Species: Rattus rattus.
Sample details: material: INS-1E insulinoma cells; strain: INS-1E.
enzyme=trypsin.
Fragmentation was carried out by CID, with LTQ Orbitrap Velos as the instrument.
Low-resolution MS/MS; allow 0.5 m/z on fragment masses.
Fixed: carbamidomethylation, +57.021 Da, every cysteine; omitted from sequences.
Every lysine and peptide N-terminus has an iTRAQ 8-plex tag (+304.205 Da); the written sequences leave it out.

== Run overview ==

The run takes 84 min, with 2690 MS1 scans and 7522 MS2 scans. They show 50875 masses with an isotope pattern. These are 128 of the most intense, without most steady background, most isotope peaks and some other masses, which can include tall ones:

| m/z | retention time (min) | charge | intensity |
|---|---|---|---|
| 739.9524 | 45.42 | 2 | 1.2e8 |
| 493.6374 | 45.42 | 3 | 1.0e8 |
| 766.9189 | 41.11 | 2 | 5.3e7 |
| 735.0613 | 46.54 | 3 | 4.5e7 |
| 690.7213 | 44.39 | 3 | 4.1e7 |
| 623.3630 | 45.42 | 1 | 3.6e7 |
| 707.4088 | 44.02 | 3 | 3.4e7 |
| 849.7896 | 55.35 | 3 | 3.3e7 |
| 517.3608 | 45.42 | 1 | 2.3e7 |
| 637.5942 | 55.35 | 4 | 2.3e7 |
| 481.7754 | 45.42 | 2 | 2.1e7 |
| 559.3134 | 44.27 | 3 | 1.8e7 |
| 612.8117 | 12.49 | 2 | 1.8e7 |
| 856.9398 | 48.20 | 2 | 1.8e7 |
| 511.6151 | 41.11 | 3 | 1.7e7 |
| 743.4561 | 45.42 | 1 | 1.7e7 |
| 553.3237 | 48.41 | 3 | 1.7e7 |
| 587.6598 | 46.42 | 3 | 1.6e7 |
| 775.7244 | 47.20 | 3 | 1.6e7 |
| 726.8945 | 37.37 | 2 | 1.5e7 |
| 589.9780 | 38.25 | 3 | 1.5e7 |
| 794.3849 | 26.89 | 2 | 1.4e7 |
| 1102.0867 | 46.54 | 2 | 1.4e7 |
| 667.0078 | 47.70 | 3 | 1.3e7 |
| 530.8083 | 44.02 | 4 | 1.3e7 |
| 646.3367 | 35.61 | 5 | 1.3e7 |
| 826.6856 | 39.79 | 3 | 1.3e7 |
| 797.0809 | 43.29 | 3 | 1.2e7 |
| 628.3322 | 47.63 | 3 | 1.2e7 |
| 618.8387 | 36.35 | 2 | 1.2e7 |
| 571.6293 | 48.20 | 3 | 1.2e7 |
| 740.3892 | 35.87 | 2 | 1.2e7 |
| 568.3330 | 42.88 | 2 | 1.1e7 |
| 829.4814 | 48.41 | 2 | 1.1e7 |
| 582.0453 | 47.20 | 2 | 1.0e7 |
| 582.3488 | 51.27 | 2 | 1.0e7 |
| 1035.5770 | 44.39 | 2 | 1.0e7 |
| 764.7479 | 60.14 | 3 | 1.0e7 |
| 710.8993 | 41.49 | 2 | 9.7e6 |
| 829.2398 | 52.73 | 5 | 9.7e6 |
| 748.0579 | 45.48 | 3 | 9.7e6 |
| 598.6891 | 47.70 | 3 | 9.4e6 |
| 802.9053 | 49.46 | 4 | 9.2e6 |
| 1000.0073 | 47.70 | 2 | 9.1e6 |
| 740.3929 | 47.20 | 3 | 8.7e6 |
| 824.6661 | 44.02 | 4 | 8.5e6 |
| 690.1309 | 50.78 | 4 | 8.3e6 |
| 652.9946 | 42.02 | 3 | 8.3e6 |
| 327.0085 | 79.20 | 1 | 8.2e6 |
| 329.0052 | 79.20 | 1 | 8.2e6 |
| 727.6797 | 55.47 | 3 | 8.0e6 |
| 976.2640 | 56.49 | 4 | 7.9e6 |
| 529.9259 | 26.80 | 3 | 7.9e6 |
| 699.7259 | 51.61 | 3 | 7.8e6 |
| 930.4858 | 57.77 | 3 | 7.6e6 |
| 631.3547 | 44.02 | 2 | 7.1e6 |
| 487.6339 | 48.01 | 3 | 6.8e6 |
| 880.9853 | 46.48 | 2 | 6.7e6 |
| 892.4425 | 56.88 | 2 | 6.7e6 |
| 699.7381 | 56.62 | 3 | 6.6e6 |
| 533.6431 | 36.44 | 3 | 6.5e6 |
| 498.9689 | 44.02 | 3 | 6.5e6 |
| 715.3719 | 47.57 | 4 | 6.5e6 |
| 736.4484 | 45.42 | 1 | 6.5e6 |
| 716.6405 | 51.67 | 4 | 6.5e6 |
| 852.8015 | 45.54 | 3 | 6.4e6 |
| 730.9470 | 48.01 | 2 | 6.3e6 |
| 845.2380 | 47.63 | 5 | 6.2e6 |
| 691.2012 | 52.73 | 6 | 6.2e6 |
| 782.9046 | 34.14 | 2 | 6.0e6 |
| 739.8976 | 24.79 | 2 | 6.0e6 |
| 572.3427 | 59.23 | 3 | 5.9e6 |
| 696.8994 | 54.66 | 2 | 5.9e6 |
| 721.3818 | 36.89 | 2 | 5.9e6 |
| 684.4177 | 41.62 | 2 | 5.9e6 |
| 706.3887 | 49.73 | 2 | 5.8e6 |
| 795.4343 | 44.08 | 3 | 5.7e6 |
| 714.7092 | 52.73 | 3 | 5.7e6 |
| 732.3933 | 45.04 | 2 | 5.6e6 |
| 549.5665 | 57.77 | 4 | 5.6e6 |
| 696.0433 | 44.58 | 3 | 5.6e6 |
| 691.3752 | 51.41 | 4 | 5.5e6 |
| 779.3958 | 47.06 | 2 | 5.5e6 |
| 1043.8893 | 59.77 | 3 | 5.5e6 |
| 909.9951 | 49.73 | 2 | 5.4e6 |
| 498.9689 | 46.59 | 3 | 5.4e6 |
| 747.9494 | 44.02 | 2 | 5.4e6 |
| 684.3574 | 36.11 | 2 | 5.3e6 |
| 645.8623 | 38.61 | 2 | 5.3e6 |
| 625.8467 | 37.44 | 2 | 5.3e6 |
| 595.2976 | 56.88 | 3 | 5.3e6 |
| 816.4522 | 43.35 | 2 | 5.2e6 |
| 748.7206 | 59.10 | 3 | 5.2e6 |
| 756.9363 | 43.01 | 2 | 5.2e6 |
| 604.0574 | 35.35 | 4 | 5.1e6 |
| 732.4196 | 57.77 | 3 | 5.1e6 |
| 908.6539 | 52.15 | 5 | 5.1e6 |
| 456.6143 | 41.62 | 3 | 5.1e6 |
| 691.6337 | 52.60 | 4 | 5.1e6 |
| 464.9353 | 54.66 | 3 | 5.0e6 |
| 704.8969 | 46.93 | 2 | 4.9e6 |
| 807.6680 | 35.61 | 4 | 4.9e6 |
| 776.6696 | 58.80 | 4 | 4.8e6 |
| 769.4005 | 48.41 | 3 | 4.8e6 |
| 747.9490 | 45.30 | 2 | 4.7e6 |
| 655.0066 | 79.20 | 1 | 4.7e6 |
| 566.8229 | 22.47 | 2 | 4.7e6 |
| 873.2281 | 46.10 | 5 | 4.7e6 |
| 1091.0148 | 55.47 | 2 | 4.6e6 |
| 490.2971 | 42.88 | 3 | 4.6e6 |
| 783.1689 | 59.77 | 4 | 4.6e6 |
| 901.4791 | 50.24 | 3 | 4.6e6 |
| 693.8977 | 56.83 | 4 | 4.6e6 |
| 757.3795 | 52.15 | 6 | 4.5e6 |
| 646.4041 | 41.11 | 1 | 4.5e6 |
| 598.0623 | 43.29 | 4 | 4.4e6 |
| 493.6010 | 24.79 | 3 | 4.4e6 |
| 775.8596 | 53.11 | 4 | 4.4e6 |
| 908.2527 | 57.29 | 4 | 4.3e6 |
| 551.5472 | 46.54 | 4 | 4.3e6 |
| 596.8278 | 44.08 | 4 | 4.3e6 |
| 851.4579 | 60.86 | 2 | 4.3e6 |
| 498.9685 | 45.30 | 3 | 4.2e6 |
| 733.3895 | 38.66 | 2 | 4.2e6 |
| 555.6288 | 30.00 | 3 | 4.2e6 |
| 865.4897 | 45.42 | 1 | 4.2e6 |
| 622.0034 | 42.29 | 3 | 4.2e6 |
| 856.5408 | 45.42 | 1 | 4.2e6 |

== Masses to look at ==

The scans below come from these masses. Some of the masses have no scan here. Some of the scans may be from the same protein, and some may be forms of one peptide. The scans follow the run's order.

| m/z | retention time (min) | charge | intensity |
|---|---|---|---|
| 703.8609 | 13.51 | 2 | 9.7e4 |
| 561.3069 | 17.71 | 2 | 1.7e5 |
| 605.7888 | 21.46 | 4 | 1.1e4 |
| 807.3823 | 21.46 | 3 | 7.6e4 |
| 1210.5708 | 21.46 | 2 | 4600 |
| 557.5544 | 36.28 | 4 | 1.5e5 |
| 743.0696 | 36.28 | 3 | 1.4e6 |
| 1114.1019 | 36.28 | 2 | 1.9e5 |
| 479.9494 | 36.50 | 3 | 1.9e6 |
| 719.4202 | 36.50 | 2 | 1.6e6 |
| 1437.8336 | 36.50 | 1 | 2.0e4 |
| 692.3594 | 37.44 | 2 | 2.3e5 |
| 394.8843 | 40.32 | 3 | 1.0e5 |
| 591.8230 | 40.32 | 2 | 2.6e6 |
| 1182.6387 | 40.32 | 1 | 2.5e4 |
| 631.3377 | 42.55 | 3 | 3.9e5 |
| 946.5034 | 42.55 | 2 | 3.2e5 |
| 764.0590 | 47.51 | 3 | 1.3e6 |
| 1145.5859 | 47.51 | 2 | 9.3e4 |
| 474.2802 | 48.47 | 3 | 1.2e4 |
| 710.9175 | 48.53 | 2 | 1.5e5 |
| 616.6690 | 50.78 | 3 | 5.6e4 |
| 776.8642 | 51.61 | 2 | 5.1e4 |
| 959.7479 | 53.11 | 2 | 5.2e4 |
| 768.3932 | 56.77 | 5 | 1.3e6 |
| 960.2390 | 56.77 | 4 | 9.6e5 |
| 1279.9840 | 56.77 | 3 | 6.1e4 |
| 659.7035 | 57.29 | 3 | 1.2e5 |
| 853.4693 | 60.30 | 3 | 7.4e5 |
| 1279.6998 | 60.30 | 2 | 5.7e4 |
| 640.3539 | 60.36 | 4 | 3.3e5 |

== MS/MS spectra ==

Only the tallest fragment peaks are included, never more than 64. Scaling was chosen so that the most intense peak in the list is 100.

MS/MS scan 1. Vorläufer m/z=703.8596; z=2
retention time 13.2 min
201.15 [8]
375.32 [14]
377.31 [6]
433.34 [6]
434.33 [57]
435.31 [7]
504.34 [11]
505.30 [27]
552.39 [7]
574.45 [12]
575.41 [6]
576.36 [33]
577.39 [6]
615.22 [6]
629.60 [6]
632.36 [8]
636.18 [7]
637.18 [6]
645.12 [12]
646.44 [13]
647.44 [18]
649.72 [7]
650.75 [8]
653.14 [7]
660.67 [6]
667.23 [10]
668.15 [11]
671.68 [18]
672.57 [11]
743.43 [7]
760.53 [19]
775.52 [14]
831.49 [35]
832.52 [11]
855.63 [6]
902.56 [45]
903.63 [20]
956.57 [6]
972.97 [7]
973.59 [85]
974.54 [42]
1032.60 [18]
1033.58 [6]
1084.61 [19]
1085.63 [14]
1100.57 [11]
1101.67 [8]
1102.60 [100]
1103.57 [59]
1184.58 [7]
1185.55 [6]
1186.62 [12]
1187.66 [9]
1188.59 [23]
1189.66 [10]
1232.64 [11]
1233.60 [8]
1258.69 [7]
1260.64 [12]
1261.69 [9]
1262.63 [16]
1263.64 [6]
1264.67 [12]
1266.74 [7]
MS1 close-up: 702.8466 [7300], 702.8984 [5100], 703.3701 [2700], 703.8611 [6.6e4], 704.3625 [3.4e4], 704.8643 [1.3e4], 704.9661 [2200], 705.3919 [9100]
Peptide: EAAAQQEAER
Reliability: almost certain, 99%
Peaks accounted for: {"y3": 375.32, "b1": 434.33, "b1 iso1": 435.31, "y4": 504.34, "b2": 505.30, "b3": 576.36, "b3 iso1": 577.39, "y5": 632.36, "b4": 647.44, "y6-NH3": 743.43, "y6": 760.53, "b5": 775.52, "y7": 831.49, "y7 iso1": 832.52, "y8": 902.56, "y9-NH3": 956.57, "y9": 973.59, "y9 iso1": 974.54, "b7": 1032.60, "b7 iso1": 1033.58, "b9": 1232.64, "b9 iso1": 1233.60}

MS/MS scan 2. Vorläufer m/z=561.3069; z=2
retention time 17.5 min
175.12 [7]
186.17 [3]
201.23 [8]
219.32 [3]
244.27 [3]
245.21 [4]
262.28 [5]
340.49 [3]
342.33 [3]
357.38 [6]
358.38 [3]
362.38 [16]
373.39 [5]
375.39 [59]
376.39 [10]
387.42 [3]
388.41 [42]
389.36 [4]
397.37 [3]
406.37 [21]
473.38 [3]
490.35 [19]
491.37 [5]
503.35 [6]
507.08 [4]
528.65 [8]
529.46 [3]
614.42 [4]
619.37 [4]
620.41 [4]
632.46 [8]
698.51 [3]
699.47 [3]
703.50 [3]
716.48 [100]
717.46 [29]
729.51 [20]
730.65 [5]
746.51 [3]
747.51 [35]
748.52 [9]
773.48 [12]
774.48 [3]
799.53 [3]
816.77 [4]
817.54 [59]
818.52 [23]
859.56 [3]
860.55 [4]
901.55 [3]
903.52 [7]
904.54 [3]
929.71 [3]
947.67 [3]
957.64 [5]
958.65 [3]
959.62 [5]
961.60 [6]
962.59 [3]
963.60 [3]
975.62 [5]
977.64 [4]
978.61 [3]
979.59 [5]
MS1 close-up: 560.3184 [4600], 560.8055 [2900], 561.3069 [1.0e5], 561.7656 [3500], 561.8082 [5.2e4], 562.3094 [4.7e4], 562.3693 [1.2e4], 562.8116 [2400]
Peptide: TPEDLSR
Reliability: almost certain, 99%
Peaks accounted for: {"y1": 175.12, "y2-H2O": 244.27, "y2-NH3": 245.21, "y2": 262.28, "y3-H2O": 357.38, "y3": 375.39, "y3 iso1": 376.39, "b1": 406.37, "y4-NH3": 473.38, "y4": 490.35, "y4 iso1": 491.37, "b2": 503.35, "b3-H2O": 614.42, "y5": 619.37, "b3": 632.46, "y6-H2O": 698.51, "y6-NH3": 699.47, "y6": 716.48, "y6 iso1": 717.46, "b4-H2O": 729.51, "b4-H2O iso1": 730.65, "b4": 747.51, "b4 iso1": 748.52, "b5": 860.55, "b6": 947.67}

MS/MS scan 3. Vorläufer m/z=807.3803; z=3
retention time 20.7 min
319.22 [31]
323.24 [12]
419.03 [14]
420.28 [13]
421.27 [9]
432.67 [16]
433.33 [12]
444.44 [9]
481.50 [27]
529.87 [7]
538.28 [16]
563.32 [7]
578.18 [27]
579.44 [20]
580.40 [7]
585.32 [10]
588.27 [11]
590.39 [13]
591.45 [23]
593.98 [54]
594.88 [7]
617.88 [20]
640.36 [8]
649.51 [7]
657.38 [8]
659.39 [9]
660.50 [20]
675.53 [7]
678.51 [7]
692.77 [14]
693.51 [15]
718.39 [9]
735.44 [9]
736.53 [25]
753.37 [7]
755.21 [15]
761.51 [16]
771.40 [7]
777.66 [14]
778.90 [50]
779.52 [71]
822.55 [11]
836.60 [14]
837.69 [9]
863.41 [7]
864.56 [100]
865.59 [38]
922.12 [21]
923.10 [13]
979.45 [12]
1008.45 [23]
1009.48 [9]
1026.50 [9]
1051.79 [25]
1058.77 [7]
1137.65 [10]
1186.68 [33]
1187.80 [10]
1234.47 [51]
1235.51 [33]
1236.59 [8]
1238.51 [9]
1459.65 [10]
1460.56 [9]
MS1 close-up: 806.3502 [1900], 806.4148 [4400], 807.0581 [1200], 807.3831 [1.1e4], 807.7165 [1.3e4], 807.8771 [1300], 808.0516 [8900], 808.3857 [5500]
Peptide: RFQQPPQPEGEEDGSDGSR
Reliability: almost certain, 99%
Peaks accounted for: {"y3": 319.22, "a1": 433.33, "b5++": 481.50, "b6++": 529.87, "y6": 578.18, "b2-H2O": 590.39, "b2-NH3": 591.45, "b7++": 593.98, "y12++": 617.88, "b3-H2O": 718.39, "b10++": 735.44, "b3": 736.53, "y15++": 778.90, "a4": 836.60, "b4 or b12++": 864.56, "b13++": 922.12, "y10": 1008.45, "y10 iso1": 1009.48, "b16++": 1051.79, "b6": 1058.77, "b7": 1186.68, "b7 iso1": 1187.80, "y12": 1234.47, "y12 iso1": 1235.51, "y14": 1459.65, "y14 iso1": 1460.56}

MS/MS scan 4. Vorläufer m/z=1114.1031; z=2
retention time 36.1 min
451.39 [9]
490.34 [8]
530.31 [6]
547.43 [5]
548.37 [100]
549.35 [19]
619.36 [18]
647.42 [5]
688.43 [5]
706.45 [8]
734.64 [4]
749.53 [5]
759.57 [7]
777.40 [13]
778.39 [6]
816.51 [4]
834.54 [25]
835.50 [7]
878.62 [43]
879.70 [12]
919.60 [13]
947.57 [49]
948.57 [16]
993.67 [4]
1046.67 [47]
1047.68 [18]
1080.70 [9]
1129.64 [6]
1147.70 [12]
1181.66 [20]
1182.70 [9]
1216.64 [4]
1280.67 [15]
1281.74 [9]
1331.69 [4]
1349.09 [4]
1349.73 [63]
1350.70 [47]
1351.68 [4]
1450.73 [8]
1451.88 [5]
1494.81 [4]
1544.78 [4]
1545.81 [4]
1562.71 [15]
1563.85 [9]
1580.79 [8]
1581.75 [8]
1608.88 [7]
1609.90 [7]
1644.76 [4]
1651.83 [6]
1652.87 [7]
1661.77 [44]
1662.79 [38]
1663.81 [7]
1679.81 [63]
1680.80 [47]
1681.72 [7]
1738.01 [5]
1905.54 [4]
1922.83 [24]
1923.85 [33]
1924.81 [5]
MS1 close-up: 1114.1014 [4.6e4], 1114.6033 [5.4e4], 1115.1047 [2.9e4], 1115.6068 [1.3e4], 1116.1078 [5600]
Peptide: GQESAGIVTSDGSSVPK
Reliability: almost certain, 99%
Peaks accounted for: {"y1": 451.39, "b2": 490.34, "y2-H2O": 530.31, "y2": 548.37, "y2 iso1": 549.35, "b3": 619.36, "y3": 647.42, "b4-H2O": 688.43, "b4": 706.45, "y4": 734.64, "a5": 749.53, "b5-H2O": 759.57, "b5": 777.40, "b5 iso1": 778.39, "b6-H2O": 816.51, "b6": 834.54, "b6 iso1": 835.50, "y6": 878.62, "y6 iso1": 879.70, "a7": 919.60, "b7": 947.57, "b7 iso1": 948.57, "y7": 993.67, "b8": 1046.67, "b8 iso1": 1047.68, "y8": 1080.70, "b9-H2O": 1129.64, "b9": 1147.70, "y9": 1181.66, "y9 iso1": 1182.70, "b10-H2O": 1216.64, "y10": 1280.67, "y10 iso1": 1281.74, "b11-H2O": 1331.69, "b11": 1349.73, "b11 iso1": 1350.70, "y12": 1450.73, "y12 iso1": 1451.88, "b14-H2O": 1562.71, "b14-H2O iso1": 1563.85, "b14": 1580.79, "b14 iso1": 1581.75, "y14": 1608.88, "y14 iso1": 1609.90, "a15": 1651.83, "b15-H2O": 1661.77, "b15-H2O iso1": 1662.79, "b15": 1679.81, "b15 iso1": 1680.80, "y15": 1738.01}

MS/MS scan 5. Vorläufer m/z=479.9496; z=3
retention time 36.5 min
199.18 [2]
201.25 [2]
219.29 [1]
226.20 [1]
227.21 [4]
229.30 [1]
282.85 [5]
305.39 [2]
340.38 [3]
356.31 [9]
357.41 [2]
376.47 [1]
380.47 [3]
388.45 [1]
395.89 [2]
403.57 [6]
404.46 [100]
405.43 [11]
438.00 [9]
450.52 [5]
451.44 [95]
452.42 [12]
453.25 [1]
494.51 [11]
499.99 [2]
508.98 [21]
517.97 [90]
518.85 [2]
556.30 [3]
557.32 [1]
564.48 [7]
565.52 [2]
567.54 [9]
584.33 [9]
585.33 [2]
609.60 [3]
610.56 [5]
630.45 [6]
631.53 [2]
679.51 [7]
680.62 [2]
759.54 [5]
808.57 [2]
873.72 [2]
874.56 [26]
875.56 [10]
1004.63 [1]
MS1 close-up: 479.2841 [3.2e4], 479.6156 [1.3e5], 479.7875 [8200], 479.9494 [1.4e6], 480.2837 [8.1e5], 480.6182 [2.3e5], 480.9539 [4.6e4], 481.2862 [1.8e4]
Peptide: VPEEDLK
Reliability: highly likely, 95%
Peaks accounted for: {"y2++": 282.85, "y3++": 340.38, "b4++": 380.47, "y4-H2O++": 395.89, "b1": 404.46, "b1 iso1": 405.43, "b5++": 438.00, "y1": 451.44, "y1 iso1": 452.42, "b6++": 494.51, "y6-H2O++": 508.98, "y6++": 517.97, "y2": 564.48, "y2 iso1": 565.52, "b3": 630.45, "b3 iso1": 631.53, "y3": 679.51, "y3 iso1": 680.62, "b4": 759.54, "y4": 808.57, "b5": 874.56, "b5 iso1": 875.56}

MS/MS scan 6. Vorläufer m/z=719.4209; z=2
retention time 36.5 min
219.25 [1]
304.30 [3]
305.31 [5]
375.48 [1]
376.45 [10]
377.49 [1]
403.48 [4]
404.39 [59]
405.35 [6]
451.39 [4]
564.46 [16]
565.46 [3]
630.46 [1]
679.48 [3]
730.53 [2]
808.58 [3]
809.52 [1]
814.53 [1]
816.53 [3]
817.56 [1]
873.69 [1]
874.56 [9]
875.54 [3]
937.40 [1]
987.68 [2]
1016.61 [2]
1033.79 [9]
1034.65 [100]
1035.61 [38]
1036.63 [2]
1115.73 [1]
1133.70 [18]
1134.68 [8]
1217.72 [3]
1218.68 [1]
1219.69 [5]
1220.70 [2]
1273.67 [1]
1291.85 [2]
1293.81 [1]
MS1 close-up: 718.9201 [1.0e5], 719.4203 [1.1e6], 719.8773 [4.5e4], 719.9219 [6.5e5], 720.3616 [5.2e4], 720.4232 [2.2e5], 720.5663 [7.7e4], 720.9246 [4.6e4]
The same neutral mass as scan 5, in a different charge state and at about the same time. The peaks in common include scan 5's b1, b3, b5, y1, y2, y3 and y4.
Peptide: VPEEDLK
Reliability: almost certain, 99%
Peaks accounted for: {"a1": 376.45, "b1": 404.39, "b1 iso1": 405.35, "y1": 451.39, "y2": 564.46, "y2 iso1": 565.46, "b3": 630.46, "y3": 679.48, "y4": 808.58, "y4 iso1": 809.52, "b5": 874.56, "b5 iso1": 875.54, "b6": 987.68, "y6-H2O": 1016.61, "y6": 1034.65, "y6 iso1": 1035.61}

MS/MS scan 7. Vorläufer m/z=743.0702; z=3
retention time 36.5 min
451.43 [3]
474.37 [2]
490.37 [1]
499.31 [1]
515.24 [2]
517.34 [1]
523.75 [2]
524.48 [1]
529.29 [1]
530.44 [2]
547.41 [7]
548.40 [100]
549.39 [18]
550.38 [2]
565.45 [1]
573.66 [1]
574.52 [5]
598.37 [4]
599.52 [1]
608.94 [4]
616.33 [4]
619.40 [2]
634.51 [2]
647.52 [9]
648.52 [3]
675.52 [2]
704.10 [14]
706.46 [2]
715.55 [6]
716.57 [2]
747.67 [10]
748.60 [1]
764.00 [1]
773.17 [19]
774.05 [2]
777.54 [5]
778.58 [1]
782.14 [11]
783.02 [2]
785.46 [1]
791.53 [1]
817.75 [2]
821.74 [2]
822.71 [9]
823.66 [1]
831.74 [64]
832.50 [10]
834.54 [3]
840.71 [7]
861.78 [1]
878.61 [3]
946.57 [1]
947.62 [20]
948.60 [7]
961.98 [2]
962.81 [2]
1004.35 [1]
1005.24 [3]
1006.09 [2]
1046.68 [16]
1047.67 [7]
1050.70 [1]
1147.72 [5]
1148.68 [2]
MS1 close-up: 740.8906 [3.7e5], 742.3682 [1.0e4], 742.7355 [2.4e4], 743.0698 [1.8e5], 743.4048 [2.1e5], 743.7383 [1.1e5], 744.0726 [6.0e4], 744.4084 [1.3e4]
The same neutral mass as scan 4, in a different charge state and at about the same time. Recurring here: scan 4's b6, b7, b8, b9, y1, y2, y3 and y6.
Peptide: GQESAGIVTSDGSSVPK
Reliability: almost certain, 99%
Peaks accounted for: {"y1": 451.43, "y2-H2O": 530.44, "y2": 548.40, "y2 iso1": 549.39, "b9++": 574.52, "b10-H2O++": 608.94, "b3": 619.40, "y3": 647.52, "y3 iso1": 648.52, "b11++": 675.52, "b12++": 704.10, "b13++": 747.67, "b5": 777.54, "b5 iso1": 778.58, "b14-H2O++": 782.14, "b15-H2O++": 831.74, "b6": 834.54, "b15++": 840.71, "y6": 878.61, "b7": 947.62, "b7 iso1": 948.60, "b8": 1046.68, "b8 iso1": 1047.67, "b9": 1147.72, "b9 iso1": 1148.68}

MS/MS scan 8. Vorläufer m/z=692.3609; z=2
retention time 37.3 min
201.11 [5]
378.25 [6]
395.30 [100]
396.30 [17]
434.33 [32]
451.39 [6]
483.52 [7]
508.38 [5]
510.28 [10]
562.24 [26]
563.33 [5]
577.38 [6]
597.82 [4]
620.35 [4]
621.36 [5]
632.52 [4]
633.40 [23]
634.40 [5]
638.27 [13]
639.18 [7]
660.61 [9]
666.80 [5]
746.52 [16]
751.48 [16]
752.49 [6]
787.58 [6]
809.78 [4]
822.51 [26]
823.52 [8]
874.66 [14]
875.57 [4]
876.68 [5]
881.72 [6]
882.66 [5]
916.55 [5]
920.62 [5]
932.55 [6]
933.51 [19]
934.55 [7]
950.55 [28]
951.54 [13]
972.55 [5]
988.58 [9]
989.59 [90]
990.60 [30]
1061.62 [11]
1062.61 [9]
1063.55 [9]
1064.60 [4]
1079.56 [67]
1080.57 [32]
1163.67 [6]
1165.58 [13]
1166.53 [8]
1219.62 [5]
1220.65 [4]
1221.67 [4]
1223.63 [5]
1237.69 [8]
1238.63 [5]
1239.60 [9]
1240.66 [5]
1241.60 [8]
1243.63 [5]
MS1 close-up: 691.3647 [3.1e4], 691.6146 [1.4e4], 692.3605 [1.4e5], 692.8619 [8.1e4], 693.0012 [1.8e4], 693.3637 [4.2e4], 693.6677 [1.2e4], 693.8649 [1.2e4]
Peptide: EQALQDYGR
Reliability: almost certain, 99%
Peaks accounted for: {"y3-NH3": 378.25, "y3": 395.30, "y3 iso1": 396.30, "b1": 434.33, "y4": 510.28, "b2": 562.24, "b2 iso1": 563.33, "y5-H2O": 620.35, "y5-NH3": 621.36, "b3": 633.40, "b3 iso1": 634.40, "y5": 638.27, "y5 iso1": 639.18, "b4": 746.52, "y6": 751.48, "y6 iso1": 752.49, "y7": 822.51, "y7 iso1": 823.52, "b5": 874.66, "b5 iso1": 875.57, "y8-H2O": 932.55, "y8-NH3": 933.51, "y8-NH3 iso1": 934.55, "y8": 950.55, "y8 iso1": 951.54, "b6-NH3": 972.55, "b6": 989.59, "b6 iso1": 990.60}

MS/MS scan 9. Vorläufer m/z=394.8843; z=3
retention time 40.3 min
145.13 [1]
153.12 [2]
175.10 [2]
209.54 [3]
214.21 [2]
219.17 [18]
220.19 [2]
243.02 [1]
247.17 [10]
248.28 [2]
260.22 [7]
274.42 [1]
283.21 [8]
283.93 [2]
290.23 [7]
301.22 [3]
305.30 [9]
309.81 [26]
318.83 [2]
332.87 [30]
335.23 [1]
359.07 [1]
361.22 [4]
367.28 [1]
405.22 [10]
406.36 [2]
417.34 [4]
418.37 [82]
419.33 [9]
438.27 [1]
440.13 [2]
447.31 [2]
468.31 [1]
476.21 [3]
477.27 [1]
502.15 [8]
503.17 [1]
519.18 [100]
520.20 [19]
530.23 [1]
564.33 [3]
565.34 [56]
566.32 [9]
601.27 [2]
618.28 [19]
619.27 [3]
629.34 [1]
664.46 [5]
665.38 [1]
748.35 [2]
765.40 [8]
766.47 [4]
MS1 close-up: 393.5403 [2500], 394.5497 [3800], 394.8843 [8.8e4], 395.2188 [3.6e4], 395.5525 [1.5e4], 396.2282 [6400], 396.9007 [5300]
Peptide: IFVNDDR
Reliability: almost certain, 99%
Peaks accounted for: {"y4++": 260.22, "b2++": 283.21, "y2": 290.23, "y5++": 309.81, "b3++": 332.87, "y3": 405.22, "y3 iso1": 406.36, "b1": 418.37, "b1 iso1": 419.33, "y4": 519.18, "y4 iso1": 520.20, "b2": 565.34, "b2 iso1": 566.32, "y5-NH3": 601.27, "y5": 618.28, "y5 iso1": 619.27, "b3": 664.46, "b3 iso1": 665.38, "y6": 765.40, "y6 iso1": 766.47}

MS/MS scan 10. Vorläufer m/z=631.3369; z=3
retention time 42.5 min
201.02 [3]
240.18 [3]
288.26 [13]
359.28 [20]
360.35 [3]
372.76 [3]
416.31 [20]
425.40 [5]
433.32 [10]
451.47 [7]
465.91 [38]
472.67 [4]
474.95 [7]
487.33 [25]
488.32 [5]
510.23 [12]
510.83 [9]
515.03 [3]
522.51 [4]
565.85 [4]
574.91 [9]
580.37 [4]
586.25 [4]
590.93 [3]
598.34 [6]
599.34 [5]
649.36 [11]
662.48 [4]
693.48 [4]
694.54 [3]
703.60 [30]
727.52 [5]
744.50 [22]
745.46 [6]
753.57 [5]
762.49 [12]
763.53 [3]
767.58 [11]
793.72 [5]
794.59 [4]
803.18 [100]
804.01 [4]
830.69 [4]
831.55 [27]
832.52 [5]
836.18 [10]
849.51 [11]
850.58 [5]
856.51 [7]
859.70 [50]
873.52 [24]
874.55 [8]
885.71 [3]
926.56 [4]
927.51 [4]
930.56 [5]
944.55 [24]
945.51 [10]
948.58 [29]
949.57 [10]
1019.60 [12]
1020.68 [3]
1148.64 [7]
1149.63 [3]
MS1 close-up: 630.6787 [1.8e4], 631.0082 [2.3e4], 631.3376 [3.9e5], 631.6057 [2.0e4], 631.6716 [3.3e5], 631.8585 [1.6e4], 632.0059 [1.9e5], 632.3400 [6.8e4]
Peptide: QSELSVAEQEQALR
Reliability: almost certain, 99%
Peaks accounted for: {"y2": 288.26, "y3": 359.28, "y3 iso1": 360.35, "b1": 433.32, "b6-H2O++": 465.91, "y4": 487.33, "y4 iso1": 488.32, "b7++": 510.23, "y9++": 522.51, "b8++": 574.91, "y5-H2O": 598.34, "b3": 649.36, "b10++": 703.60, "y6": 744.50, "b4": 762.49, "b4 iso1": 763.53, "b11++": 767.58, "b12++": 803.18, "b5-H2O": 831.55, "b5": 849.51, "y7-NH3": 856.51, "b13++": 859.70, "y7": 873.52, "y7 iso1": 874.55, "y8-H2O": 926.56, "y8-NH3": 927.51, "b6-H2O": 930.56, "y8": 944.55, "y8 iso1": 945.51, "b6": 948.58, "b6 iso1": 949.57, "b7": 1019.60, "b7 iso1": 1020.68, "b8": 1148.64, "b8 iso1": 1149.63}

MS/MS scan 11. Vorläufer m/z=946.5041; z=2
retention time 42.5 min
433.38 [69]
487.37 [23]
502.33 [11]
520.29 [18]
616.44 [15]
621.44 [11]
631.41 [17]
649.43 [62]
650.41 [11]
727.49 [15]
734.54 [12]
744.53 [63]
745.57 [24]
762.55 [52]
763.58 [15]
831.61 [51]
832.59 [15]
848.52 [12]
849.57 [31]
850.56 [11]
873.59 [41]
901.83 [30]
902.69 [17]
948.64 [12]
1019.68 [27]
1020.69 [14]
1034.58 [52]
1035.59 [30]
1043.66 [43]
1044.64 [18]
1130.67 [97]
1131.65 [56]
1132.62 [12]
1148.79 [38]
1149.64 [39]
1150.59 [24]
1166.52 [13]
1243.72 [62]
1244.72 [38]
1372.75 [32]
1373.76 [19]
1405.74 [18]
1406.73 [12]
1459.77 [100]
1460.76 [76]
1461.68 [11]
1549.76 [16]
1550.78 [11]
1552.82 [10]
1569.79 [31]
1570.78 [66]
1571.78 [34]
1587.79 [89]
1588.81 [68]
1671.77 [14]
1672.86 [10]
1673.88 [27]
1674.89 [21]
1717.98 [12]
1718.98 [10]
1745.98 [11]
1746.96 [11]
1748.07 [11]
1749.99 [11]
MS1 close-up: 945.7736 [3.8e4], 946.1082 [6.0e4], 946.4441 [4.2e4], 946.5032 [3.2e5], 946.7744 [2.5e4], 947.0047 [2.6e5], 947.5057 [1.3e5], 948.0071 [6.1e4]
Same neutral mass as scan 10, at another charge and at about the same time. The peaks in common include that scan's b4, b5, b6, b7, b8, y4, y6 and y7.
Peptide: QSELSVAEQEQALR
Reliability: almost certain, 99%
Peaks accounted for: {"b1": 433.38, "y4": 487.37, "b2-H2O": 502.33, "b2": 520.29, "y5": 616.44, "a3": 621.44, "b3-H2O": 631.41, "b3": 649.43, "b3 iso1": 650.41, "y6-NH3": 727.49, "a4": 734.54, "y6": 744.53, "b4": 762.55, "b4 iso1": 763.58, "b5-H2O": 831.61, "b5": 849.57, "b5 iso1": 850.56, "y7": 873.59, "b6": 948.64, "b7": 1019.68, "b7 iso1": 1020.69, "y9": 1043.66, "y9 iso1": 1044.64, "y10": 1130.67, "y10 iso1": 1131.65, "b8": 1148.79, "y11": 1243.72, "y11 iso1": 1244.72, "y12": 1372.75, "y12 iso1": 1373.76, "b10": 1405.74, "b10 iso1": 1406.73, "y13": 1459.77, "y13 iso1": 1460.76, "b13": 1717.98, "b13 iso1": 1718.98}

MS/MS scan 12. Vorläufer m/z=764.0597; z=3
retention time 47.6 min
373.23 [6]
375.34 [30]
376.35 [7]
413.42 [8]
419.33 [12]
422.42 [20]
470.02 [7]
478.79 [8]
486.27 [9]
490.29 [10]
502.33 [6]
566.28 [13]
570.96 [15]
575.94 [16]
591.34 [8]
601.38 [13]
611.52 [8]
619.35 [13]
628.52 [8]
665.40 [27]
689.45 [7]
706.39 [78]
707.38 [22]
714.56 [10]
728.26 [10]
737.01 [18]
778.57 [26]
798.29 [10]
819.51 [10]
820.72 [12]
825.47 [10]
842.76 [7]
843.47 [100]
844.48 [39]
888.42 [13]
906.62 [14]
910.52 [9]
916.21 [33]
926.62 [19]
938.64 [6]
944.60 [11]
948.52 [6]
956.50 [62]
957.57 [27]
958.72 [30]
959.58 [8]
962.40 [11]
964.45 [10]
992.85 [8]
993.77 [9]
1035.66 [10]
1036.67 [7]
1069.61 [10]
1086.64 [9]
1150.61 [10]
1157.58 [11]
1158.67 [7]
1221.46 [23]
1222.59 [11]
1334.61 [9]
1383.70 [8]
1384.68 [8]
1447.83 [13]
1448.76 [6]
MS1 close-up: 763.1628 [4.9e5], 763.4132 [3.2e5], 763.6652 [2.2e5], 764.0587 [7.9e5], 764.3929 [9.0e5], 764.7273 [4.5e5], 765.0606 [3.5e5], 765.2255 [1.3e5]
Peptide: NM(+15.99)VLQEDAILHSEDSLR
Reliability: almost certain, 99%
Peaks accounted for: {"y3": 375.34, "y3 iso1": 376.35, "b1": 419.33, "y7++": 422.42, "y8-H2O++": 470.02, "y8++": 478.79, "y4": 490.29, "b2": 566.28, "y10++": 570.96, "y15+++ or b7++": 575.94, "y5-H2O": 601.38, "b8++": 611.52, "y5": 619.35, "y11++": 628.52, "b3": 665.40, "y6-NH3": 689.45, "y6": 706.39, "y6 iso1": 707.38, "b4": 778.57, "y7-H2O": 825.47, "y7": 843.47, "y7 iso1": 844.48, "b5": 906.62, "y8": 956.50, "y8 iso1": 957.57, "b14++": 958.72, "b6": 1035.66, "b6 iso1": 1036.67, "y9": 1069.61, "b7": 1150.61, "b9": 1334.61, "y12": 1384.68, "b10": 1447.83, "b10 iso1": 1448.76}

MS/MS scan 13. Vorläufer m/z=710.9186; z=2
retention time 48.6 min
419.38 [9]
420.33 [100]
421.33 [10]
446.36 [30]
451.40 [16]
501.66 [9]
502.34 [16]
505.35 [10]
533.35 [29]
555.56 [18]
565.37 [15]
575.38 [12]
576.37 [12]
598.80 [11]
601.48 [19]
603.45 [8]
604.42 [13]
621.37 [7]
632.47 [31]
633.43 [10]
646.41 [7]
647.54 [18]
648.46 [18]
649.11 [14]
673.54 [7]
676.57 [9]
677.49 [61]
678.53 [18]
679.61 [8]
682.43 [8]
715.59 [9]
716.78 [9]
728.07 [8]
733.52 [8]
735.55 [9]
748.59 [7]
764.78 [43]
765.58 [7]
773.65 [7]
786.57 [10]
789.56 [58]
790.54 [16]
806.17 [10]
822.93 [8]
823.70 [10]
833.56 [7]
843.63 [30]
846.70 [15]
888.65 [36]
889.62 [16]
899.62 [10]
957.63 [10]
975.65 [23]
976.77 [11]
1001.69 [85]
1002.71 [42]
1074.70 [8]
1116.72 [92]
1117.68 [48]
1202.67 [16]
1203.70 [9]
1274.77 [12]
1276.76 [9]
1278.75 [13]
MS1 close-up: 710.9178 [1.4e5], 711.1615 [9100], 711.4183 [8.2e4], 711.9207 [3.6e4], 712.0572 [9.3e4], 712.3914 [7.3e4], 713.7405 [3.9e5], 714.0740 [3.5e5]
Peptide: DLVTLEVTAR
Reliability: almost certain, 99%
Peaks accounted for: {"b1": 420.33, "b1 iso1": 421.33, "y4": 446.36, "y9++": 501.66, "a2": 505.35, "b2": 533.35, "y5": 575.38, "a3": 604.42, "b3": 632.47, "b3 iso1": 633.43, "b4-H2O": 715.59, "b4": 733.52, "y7": 789.56, "y7 iso1": 790.54, "b5": 846.70, "y8": 888.65, "y8 iso1": 889.62, "b6-H2O": 957.63, "b6": 975.65, "b6 iso1": 976.77, "y9": 1001.69, "y9 iso1": 1002.71, "b7": 1074.70}

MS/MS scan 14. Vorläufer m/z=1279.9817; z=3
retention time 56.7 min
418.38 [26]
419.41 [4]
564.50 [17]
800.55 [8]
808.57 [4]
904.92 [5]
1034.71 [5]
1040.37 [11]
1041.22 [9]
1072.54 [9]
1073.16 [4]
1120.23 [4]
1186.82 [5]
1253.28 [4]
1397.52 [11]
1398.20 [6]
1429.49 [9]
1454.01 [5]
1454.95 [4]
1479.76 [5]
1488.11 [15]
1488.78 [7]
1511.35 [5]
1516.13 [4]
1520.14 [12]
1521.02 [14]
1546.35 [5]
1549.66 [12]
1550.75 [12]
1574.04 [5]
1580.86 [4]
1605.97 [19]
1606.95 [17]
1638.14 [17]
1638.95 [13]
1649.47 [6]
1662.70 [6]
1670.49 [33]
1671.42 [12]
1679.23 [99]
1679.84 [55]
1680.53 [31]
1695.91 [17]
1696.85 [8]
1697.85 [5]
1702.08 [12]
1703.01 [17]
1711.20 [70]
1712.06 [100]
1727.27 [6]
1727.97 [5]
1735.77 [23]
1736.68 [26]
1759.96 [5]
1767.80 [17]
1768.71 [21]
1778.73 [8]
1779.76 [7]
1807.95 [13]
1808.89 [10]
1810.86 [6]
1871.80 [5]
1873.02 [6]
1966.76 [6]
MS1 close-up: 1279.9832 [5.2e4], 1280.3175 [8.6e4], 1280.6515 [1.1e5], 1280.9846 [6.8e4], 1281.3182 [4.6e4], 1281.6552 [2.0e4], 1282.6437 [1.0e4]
Against scan 6, the neutral mass is about 2400.10 Da heavier. Recurring here: scan 6's y2, y4 and y6.
Peptide: LPIGDVATQYFADRDM(+15.99)FCAGRVPEEDLK
Reliability: highly likely, 90%
Peaks accounted for: {"b1": 418.38, "b1 iso1": 419.41, "y2": 564.50, "b5": 800.55, "y4": 808.57, "y6": 1034.71, "b24++": 1516.13, "y23++": 1520.14, "b12": 1580.86, "y25++": 1605.97, "b26++": 1638.14, "y26++": 1662.70, "b13": 1695.91, "b13 iso1": 1696.85, "y27-H2O++": 1702.08, "y27++": 1711.20, "y13": 1871.80}

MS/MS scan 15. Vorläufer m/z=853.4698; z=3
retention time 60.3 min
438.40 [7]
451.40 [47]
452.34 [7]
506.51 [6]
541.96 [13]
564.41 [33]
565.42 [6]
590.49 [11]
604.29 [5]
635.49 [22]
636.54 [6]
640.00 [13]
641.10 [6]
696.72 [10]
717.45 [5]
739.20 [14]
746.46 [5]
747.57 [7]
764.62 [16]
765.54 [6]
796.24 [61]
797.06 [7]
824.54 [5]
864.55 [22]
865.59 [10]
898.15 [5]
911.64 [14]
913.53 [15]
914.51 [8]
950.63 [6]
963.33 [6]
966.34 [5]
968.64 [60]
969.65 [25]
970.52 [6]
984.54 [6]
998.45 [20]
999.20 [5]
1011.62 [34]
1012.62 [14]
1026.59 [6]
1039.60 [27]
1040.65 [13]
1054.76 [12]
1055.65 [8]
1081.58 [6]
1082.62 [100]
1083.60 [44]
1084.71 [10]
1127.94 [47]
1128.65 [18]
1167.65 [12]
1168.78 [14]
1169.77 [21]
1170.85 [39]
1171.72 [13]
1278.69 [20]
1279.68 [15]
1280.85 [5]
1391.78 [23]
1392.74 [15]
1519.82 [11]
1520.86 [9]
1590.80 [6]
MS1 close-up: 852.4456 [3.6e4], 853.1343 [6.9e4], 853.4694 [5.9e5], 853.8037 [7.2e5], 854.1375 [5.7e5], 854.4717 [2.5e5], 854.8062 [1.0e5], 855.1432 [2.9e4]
Peptide: ETETVFAPVIQAGM(+15.99)EALK
Reliability: almost certain, 99%
Peaks accounted for: {"y1": 451.40, "y1 iso1": 452.34, "b7++": 541.96, "y2": 564.41, "y2 iso1": 565.42, "b8++": 590.49, "y3": 635.49, "y3 iso1": 636.54, "b9++": 640.00, "b10++": 696.72, "y11++": 739.20, "y4-H2O": 746.46, "y4": 764.62, "b12++": 796.24, "b13++": 824.54, "b5": 864.55, "b5 iso1": 865.59, "y5": 911.64, "y6-H2O": 950.63, "y6": 968.64, "y6 iso1": 969.65, "b16++": 998.45, "b6": 1011.62, "y7": 1039.60, "y7 iso1": 1040.65, "b7": 1082.62, "b7 iso1": 1083.60, "y8": 1167.65, "b9": 1278.69, "b9 iso1": 1279.68, "b10": 1391.78, "b10 iso1": 1392.74, "b11": 1519.82, "b11 iso1": 1520.86, "b12": 1590.80}

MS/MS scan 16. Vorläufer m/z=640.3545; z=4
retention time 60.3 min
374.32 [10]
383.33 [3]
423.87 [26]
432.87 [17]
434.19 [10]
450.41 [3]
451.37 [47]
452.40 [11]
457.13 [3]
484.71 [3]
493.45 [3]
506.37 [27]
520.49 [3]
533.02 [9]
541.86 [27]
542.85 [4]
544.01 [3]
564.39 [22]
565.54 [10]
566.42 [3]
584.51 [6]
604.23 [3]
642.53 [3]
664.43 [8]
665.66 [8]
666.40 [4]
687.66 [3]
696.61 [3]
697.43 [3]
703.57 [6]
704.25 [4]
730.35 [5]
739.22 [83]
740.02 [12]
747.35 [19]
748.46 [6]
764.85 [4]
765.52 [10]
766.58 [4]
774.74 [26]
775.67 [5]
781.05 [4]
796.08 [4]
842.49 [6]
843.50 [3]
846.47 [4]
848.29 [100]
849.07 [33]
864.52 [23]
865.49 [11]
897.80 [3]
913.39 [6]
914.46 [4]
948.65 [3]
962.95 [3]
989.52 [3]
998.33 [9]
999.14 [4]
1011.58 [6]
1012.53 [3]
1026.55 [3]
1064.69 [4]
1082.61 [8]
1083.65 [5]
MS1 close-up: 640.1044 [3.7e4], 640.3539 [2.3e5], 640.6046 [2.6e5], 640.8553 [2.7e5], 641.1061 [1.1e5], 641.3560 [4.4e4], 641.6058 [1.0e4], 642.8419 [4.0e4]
Same neutral mass as scan 15, in a different charge state and at about the same time. Recurring here: that scan's b5, b6, b7, b7++, b16++, y1, y2 and y11++.
Peptide: ETETVFAPVIQAGM(+15.99)EALK
Reliability: almost certain, 99%
Peaks accounted for: {"b5++": 432.87, "y1": 451.37, "y1 iso1": 452.40, "b6++": 506.37, "b7++": 541.86, "y2": 564.39, "y2 iso1": 565.54, "b3": 664.43, "y11++": 739.22, "b4 or y12-H2O++": 765.52, "y12++": 774.74, "b5-H2O": 846.47, "y13++": 848.29, "b5": 864.52, "b5 iso1": 865.49, "b16++": 998.33, "b6": 1011.58, "b7": 1082.61, "b7 iso1": 1083.65}

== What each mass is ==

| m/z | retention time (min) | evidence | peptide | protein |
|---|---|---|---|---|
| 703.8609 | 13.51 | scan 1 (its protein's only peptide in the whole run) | EAAAQQEAER | Tbc1d20 (rests on one peptide) |
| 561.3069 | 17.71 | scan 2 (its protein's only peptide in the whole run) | TPEDLSR | Mad1l1 (rests on one peptide) |
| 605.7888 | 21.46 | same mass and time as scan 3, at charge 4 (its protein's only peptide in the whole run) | RFQQPPQPEGEEDGSDGSR | Nsun2 (rests on one peptide) |
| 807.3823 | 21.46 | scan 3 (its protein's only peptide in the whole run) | RFQQPPQPEGEEDGSDGSR | Nsun2 (rests on one peptide) |
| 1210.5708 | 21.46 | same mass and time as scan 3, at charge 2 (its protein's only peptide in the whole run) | RFQQPPQPEGEEDGSDGSR | Nsun2 (rests on one peptide) |
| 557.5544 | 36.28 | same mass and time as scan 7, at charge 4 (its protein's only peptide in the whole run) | GQESAGIVTSDGSSVPK | Ppat (rests on one peptide) |
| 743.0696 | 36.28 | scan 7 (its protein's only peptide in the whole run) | GQESAGIVTSDGSSVPK | Ppat (rests on one peptide) |
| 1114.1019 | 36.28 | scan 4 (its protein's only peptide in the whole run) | GQESAGIVTSDGSSVPK | Ppat (rests on one peptide) |
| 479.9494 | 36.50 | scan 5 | VPEEDLK | Cct7 |
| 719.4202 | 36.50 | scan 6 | VPEEDLK | Cct7 |
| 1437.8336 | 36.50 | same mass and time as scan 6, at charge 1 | VPEEDLK | Cct7 |
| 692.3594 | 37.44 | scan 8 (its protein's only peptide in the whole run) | EQALQDYGR | Bin3 (rests on one peptide) |
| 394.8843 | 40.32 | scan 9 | IFVNDDR | Ilf3 |
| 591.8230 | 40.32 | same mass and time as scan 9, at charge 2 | IFVNDDR | Ilf3 |
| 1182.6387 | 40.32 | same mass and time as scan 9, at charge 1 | IFVNDDR | Ilf3 |
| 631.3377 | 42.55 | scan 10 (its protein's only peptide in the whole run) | QSELSVAEQEQALR | Ccdc22 (rests on one peptide) |
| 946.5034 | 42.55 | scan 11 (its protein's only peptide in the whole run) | QSELSVAEQEQALR | Ccdc22 (rests on one peptide) |
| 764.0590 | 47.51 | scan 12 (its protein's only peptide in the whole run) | NM(+15.99)VLQEDAILHSEDSLR | Borcs7 (rests on one peptide) |
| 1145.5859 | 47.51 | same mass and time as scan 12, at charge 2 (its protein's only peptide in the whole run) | NM(+15.99)VLQEDAILHSEDSLR | Borcs7 (rests on one peptide) |
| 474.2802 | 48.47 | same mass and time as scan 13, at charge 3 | DLVTLEVTAR | Pgghg |
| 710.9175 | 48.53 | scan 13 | DLVTLEVTAR | Pgghg |
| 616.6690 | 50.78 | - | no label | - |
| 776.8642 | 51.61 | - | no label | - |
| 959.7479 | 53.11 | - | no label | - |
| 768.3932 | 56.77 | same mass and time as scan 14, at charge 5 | LPIGDVATQYFADRDM(+15.99)FCAGRVPEEDLK | Cct7 |
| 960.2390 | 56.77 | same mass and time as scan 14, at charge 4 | LPIGDVATQYFADRDM(+15.99)FCAGRVPEEDLK | Cct7 |
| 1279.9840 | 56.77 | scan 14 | LPIGDVATQYFADRDM(+15.99)FCAGRVPEEDLK | Cct7 |
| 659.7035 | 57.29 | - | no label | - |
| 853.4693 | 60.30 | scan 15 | ETETVFAPVIQAGM(+15.99)EALK | Sec24c |
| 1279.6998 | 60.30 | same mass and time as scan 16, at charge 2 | ETETVFAPVIQAGM(+15.99)EALK | Sec24c |
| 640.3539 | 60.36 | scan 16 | ETETVFAPVIQAGM(+15.99)EALK | Sec24c |

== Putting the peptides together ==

- Scans 5, 6 and 14: 2 peptides of T-complex protein 1 subunit eta (Cct7, A0A8I6AR12, Rattus norvegicus). These scans cover residues 293-320 of its 544 residues.